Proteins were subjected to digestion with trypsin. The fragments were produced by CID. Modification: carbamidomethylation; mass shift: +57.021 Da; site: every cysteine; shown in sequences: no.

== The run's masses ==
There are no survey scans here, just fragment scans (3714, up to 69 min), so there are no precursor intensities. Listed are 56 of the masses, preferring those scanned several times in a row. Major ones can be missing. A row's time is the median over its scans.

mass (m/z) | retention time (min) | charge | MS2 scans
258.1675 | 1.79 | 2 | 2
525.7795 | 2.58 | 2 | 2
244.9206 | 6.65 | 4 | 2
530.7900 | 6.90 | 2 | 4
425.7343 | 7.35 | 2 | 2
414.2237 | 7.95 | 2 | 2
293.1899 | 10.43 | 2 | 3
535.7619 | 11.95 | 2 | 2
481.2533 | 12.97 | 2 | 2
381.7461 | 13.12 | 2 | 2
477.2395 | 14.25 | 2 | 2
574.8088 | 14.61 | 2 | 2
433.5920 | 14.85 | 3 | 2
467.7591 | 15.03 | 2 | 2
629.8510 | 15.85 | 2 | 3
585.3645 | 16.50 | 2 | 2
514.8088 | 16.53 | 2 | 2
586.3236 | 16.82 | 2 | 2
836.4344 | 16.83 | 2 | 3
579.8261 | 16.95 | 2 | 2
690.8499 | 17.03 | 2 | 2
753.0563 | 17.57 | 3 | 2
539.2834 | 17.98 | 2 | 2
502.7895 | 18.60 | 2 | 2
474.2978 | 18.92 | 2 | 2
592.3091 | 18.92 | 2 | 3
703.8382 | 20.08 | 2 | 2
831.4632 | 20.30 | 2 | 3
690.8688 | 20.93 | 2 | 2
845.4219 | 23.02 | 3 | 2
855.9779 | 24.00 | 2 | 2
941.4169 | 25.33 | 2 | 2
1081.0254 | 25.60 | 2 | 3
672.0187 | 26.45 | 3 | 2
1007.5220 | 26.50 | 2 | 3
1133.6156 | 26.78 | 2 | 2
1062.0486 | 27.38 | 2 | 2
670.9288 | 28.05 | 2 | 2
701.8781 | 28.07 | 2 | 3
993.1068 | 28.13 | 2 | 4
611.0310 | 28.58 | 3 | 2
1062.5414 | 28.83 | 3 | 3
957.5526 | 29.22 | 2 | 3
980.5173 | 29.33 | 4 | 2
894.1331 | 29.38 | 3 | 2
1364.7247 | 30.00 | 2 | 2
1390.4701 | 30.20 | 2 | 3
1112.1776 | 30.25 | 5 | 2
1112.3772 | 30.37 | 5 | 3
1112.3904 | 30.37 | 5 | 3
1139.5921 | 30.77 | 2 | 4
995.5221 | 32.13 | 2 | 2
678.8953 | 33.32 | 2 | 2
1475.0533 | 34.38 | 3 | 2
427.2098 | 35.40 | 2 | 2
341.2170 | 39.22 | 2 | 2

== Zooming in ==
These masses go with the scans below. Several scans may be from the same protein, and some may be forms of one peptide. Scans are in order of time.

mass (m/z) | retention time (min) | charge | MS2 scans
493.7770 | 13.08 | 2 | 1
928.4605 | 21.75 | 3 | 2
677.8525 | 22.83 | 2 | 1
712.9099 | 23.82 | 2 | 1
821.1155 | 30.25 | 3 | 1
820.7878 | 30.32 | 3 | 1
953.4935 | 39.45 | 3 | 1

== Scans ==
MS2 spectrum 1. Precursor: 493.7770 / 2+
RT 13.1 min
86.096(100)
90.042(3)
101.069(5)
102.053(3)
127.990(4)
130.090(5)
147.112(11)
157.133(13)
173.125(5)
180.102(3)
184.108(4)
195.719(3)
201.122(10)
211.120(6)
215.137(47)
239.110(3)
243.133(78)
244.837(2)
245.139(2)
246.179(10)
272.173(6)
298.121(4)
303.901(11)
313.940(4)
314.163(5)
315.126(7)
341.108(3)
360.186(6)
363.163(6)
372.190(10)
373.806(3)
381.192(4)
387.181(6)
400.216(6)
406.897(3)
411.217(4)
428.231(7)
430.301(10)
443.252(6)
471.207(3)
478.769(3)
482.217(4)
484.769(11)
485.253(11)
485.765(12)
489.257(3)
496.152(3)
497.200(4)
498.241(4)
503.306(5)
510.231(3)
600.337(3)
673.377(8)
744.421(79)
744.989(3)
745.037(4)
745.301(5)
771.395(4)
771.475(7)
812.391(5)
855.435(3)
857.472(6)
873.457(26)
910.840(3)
Assigned peaks: no ion series assigned
Proposed sequence: unassigned

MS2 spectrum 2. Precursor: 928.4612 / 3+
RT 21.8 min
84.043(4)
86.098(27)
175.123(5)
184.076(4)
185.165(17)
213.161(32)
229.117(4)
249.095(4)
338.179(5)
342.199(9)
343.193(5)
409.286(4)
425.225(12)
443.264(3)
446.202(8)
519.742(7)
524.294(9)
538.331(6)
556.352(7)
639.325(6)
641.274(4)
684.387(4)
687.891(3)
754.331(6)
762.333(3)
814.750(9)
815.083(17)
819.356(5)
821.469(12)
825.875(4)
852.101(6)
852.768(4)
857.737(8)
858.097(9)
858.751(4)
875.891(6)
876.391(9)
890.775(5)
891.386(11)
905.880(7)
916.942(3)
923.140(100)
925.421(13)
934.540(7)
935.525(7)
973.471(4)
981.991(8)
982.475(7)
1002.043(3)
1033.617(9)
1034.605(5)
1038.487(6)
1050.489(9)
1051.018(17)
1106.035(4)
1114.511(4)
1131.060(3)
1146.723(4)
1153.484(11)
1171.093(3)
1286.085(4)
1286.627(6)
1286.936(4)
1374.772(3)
Assigned peaks: immonium E-H2O at 84.043 | immonium L/I at 86.098 | a2 at 185.165 | b2 at 213.161 | y2 at 338.179 | b3 at 342.199 | y7(2+) at 446.202 | y8(2+) at 519.742 | b5-H2O at 538.331 | y10(2+) at 641.274 | b6 at 684.387 | b12(2+) at 687.891 | y6 at 754.331 | y12(2+) at 762.333 | y13(2+) at 819.356 | y21(3+) at 857.737 | y14(2+) at 875.891 | y14(2+) M+1 at 876.391 | y7 at 891.386 | y15(2+) at 925.421 | b8 at 934.540 | y16-NH3(2+) at 973.471 | b9 at 1033.617 | y17(2+) at 1050.489 | y18-NH3(2+) at 1106.035 | y18(2+) at 1114.511 | y9 at 1153.484 | b20-H2O(2+) at 1171.093 | b12 at 1374.772
Proposed sequence: IVETLQHIVLNNQQDFHDDVSYR
Chance of being right: 0.99

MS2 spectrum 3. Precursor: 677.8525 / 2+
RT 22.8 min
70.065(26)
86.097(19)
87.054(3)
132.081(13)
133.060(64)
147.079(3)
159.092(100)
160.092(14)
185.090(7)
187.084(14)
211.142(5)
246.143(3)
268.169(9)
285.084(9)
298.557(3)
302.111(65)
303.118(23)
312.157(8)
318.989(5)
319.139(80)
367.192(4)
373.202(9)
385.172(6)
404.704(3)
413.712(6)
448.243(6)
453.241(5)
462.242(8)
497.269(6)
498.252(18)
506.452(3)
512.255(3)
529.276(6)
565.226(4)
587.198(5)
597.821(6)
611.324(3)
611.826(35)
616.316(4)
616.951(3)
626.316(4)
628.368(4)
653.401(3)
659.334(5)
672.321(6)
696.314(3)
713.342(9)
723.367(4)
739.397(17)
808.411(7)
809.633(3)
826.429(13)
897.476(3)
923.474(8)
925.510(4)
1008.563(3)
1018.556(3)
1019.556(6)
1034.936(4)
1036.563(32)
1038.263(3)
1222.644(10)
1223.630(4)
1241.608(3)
Assigned peaks: immonium P at 70.065 | immonium L/I at 86.097 | immonium N at 87.054 | y1 at 133.060 | immonium W at 159.092 | internal SP at 185.090 | b2 at 211.142 | y2-NH3 at 302.111 | y2 at 319.139 | internal PASE at 385.172 | b5 at 498.252 | y4-NH3 at 512.255 | y4 at 529.276 | y5 at 616.316 | internal PASELQ at 626.316 | b7 at 739.397 | b8-H2O at 808.411 | b8 at 826.429 | b9 at 923.474 | a10 at 1008.563 | b10-H2O at 1018.556 | b10 at 1036.563 | b11 at 1222.644 | y11 at 1241.608
Proposed sequence: IPASELQSPIWN
Chance of being right: 0.98

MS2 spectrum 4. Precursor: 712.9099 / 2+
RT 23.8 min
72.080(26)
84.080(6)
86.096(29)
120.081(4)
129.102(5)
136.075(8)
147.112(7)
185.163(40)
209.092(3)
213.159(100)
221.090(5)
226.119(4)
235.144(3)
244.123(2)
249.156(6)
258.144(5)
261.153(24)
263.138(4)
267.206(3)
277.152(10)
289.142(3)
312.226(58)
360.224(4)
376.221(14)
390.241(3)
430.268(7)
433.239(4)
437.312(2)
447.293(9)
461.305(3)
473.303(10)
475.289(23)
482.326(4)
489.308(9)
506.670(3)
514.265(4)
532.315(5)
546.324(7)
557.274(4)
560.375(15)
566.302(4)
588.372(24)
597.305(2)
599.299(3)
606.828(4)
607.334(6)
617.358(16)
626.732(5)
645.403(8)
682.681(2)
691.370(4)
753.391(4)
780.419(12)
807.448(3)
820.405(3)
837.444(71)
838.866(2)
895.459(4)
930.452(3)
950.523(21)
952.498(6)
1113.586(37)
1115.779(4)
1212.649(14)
Assigned peaks: immonium V at 72.080 | immonium K-NH3 at 84.080 | immonium L/I at 86.096 | y1-H2O at 129.102 | immonium Y at 136.075 | y1 at 147.112 | a2 at 185.163 | b2 at 213.159 | internal GY at 221.090 | internal VY-CO at 235.144 | y2-NH3 at 244.123 | internal YL-CO at 249.156 | internal GSL at 258.144 | y2 at 261.153 | internal VY at 263.138 | internal YL at 277.152 | b3 at 312.226 | y3 at 360.224 | internal LVY at 376.221 | internal VYLG at 433.239 | a4 at 447.293 | y4 at 473.303 | b4 at 475.289 | a5 at 560.375 | b5 at 588.372 | y11(2+) at 606.828 | y6 at 617.358 | b6 at 645.403 | y7 at 780.419 | y8-NH3 at 820.405 | y8 at 837.444 | y9 at 950.523 | b9 at 952.498 | y10 at 1113.586 | y11 at 1212.649
Proposed sequence: VLVYLGYGSLVNK
Chance of being right: 0.99

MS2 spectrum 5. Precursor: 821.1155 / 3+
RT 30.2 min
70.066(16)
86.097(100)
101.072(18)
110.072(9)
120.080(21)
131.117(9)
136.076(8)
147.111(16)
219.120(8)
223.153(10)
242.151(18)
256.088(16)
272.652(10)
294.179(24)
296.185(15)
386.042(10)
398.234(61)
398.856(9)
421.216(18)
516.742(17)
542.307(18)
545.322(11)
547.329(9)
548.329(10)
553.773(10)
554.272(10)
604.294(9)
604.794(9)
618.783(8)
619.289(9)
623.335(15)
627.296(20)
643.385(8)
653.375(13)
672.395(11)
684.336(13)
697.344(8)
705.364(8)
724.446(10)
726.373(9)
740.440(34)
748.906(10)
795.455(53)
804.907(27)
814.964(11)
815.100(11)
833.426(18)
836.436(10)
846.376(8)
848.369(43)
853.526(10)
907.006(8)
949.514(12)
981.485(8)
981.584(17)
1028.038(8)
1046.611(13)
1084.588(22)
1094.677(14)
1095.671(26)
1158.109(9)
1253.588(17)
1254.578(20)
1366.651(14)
Assigned peaks: immonium P at 70.066 | immonium L/I at 86.097 | immonium Q at 101.072 | immonium H at 110.072 | immonium F at 120.080 | immonium Y at 136.076 | y1 at 147.111 | y2 at 294.179 | b5 at 542.307 | b10-H2O(2+) at 553.773 | b10-NH3(2+) at 554.272 | b11-NH3(2+) at 618.783 | b11-NH3(2+) M+1 at 619.289 | b11(2+) at 627.296 | y5 at 643.385 | b6 at 705.364 | y6 at 740.440 | prec-NH3(3+) at 815.100 | b7 at 833.426 | y7 at 853.526 | y8 at 981.584 | y9 at 1094.677 | y9 M+1 at 1095.671 | b11 at 1253.588 | b12 at 1366.651
Proposed sequence: RGSLQYQFGSELLQLPVHLFK via the M+1 peak
Chance of being right: 0.50
Close rivals: RGSLQYQFGSELLQ[+0.9840]LPVHLFK (0.25)
A deamidated peptide is hard to tell from a heavier isotope of the unmodified one.

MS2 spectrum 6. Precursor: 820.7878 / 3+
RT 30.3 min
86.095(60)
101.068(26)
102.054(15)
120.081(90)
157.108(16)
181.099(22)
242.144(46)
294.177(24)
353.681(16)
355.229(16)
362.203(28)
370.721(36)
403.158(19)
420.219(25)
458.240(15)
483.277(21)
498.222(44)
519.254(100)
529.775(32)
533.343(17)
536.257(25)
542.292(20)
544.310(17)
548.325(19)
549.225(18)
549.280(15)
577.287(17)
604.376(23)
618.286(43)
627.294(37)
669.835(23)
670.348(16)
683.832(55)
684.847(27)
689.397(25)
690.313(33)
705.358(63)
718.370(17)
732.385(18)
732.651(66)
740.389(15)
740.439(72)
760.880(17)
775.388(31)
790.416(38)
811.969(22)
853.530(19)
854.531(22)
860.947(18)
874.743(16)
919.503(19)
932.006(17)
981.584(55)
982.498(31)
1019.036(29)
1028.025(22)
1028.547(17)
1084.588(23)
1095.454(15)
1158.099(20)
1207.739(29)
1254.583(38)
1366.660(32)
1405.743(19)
Assigned peaks: immonium L/I at 86.095 | immonium E at 102.054 | immonium F at 120.081 | y2 at 294.177 | internal LLQ at 355.229 | y6-NH3(2+) at 362.203 | y6(2+) at 370.721 | b9(2+) at 519.254 | b5 at 542.292 | y4 at 544.310 | y10(2+) at 604.376 | b11-H2O(2+) at 618.286 | b11(2+) at 627.294 | b12(2+) at 683.832 | b6 at 705.358 | b13(2+) at 740.389 | y6 at 740.439 | y7 at 853.530 | b15(2+) at 860.947 | y8 at 981.584 | b18-NH3(2+) at 1019.036 | y10 at 1207.739 | b12 at 1366.660
Proposed sequence: RGSLQYQFGSELLQLPVHLFK
Chance of being right: 0.90

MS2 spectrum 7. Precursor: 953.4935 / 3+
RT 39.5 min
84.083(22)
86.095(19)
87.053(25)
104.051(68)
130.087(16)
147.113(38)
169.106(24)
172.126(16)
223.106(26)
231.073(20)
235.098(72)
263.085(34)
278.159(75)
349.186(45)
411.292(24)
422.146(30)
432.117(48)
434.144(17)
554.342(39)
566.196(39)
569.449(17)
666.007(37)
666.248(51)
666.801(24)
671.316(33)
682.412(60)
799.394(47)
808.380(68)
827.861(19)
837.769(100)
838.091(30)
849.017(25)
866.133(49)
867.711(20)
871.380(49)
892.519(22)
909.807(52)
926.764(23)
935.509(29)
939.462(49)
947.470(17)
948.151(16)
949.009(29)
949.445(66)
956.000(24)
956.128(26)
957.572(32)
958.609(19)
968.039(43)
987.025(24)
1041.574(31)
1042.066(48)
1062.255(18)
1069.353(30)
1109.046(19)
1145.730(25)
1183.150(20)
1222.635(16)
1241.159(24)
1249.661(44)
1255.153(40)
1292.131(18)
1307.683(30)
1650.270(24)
Assigned peaks: immonium L/I at 86.095 | immonium M at 104.051 | y1-NH3 at 130.087 | y1 at 147.113 | a2 at 235.098 | b2 at 263.085 | y3 at 349.186 | b11(2+) at 666.801 | y24(3+) at 866.133 | y17(2+) at 892.519 | b17-NH3(2+) at 947.470 | b17(2+) at 956.000 | y18(2+) at 968.039 | y19(2+) at 1041.574 | y22(2+) at 1183.150
Proposed sequence: MMACAVIFETRPALALITTIANVAMK + a sodium ion in place of a proton (+21.982 Da) (site open)
Chance of being right: 0.40

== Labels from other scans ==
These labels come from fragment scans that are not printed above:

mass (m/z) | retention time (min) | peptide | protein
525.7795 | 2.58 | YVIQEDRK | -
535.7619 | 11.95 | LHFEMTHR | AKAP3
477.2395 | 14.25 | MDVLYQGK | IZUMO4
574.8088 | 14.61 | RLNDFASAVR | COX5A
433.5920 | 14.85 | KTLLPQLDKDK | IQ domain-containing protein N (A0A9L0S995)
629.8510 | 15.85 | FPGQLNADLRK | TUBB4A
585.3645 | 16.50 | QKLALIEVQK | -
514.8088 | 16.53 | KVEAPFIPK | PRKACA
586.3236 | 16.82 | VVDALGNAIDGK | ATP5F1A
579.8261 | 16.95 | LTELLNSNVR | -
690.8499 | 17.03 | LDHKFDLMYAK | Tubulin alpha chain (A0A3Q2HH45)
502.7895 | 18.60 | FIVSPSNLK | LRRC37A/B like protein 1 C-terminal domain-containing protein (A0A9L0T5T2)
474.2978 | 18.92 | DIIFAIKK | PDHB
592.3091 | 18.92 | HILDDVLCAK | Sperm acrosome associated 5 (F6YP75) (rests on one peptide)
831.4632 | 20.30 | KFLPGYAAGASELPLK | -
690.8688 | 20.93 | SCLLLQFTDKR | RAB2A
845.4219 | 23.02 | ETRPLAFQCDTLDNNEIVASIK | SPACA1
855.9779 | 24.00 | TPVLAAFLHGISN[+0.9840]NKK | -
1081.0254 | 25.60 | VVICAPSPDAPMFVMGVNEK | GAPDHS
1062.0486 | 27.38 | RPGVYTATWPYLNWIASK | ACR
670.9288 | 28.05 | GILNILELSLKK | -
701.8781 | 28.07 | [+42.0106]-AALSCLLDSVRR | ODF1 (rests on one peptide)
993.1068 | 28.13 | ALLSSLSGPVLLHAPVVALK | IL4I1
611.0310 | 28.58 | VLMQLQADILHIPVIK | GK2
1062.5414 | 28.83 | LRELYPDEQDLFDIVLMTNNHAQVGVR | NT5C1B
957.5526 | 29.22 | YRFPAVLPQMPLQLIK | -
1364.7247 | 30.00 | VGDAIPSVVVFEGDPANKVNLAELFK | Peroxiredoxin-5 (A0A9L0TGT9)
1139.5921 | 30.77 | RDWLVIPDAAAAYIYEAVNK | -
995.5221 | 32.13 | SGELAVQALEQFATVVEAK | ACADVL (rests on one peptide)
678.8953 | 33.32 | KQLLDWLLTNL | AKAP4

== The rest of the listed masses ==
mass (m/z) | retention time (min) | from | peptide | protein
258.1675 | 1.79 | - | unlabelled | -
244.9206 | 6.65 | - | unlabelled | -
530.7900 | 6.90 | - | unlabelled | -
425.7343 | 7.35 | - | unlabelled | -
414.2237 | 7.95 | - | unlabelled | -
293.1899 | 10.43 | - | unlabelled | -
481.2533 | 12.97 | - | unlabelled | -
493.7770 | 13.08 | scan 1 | unlabelled | -
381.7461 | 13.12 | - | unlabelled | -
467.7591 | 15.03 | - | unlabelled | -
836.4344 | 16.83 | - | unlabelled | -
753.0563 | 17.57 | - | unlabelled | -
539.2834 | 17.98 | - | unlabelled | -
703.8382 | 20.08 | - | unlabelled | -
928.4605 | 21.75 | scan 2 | IVETLQHIVLNNQQDFHDDVSYR | -
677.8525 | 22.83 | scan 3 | IPASELQSPIWN | -
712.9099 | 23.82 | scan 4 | VLVYLGYGSLVNK | -
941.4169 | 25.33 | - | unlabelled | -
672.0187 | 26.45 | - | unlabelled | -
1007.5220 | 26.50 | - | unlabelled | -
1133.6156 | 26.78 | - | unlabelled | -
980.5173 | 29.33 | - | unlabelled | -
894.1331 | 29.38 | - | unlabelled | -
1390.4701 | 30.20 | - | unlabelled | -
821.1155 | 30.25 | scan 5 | RGSLQYQFGSELLQLPVHLFK via the M+1 peak (only a guess) | -
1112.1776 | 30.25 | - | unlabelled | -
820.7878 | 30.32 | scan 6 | RGSLQYQFGSELLQLPVHLFK | -
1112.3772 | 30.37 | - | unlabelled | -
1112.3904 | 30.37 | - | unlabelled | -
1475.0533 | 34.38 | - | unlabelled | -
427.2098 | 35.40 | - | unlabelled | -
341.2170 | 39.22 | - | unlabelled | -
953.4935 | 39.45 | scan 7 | MMACAVIFETRPALALITTIANVAMK, carrying a sodium ion in place of a proton (+21.982 Da) at an undetermined site (only a guess) | -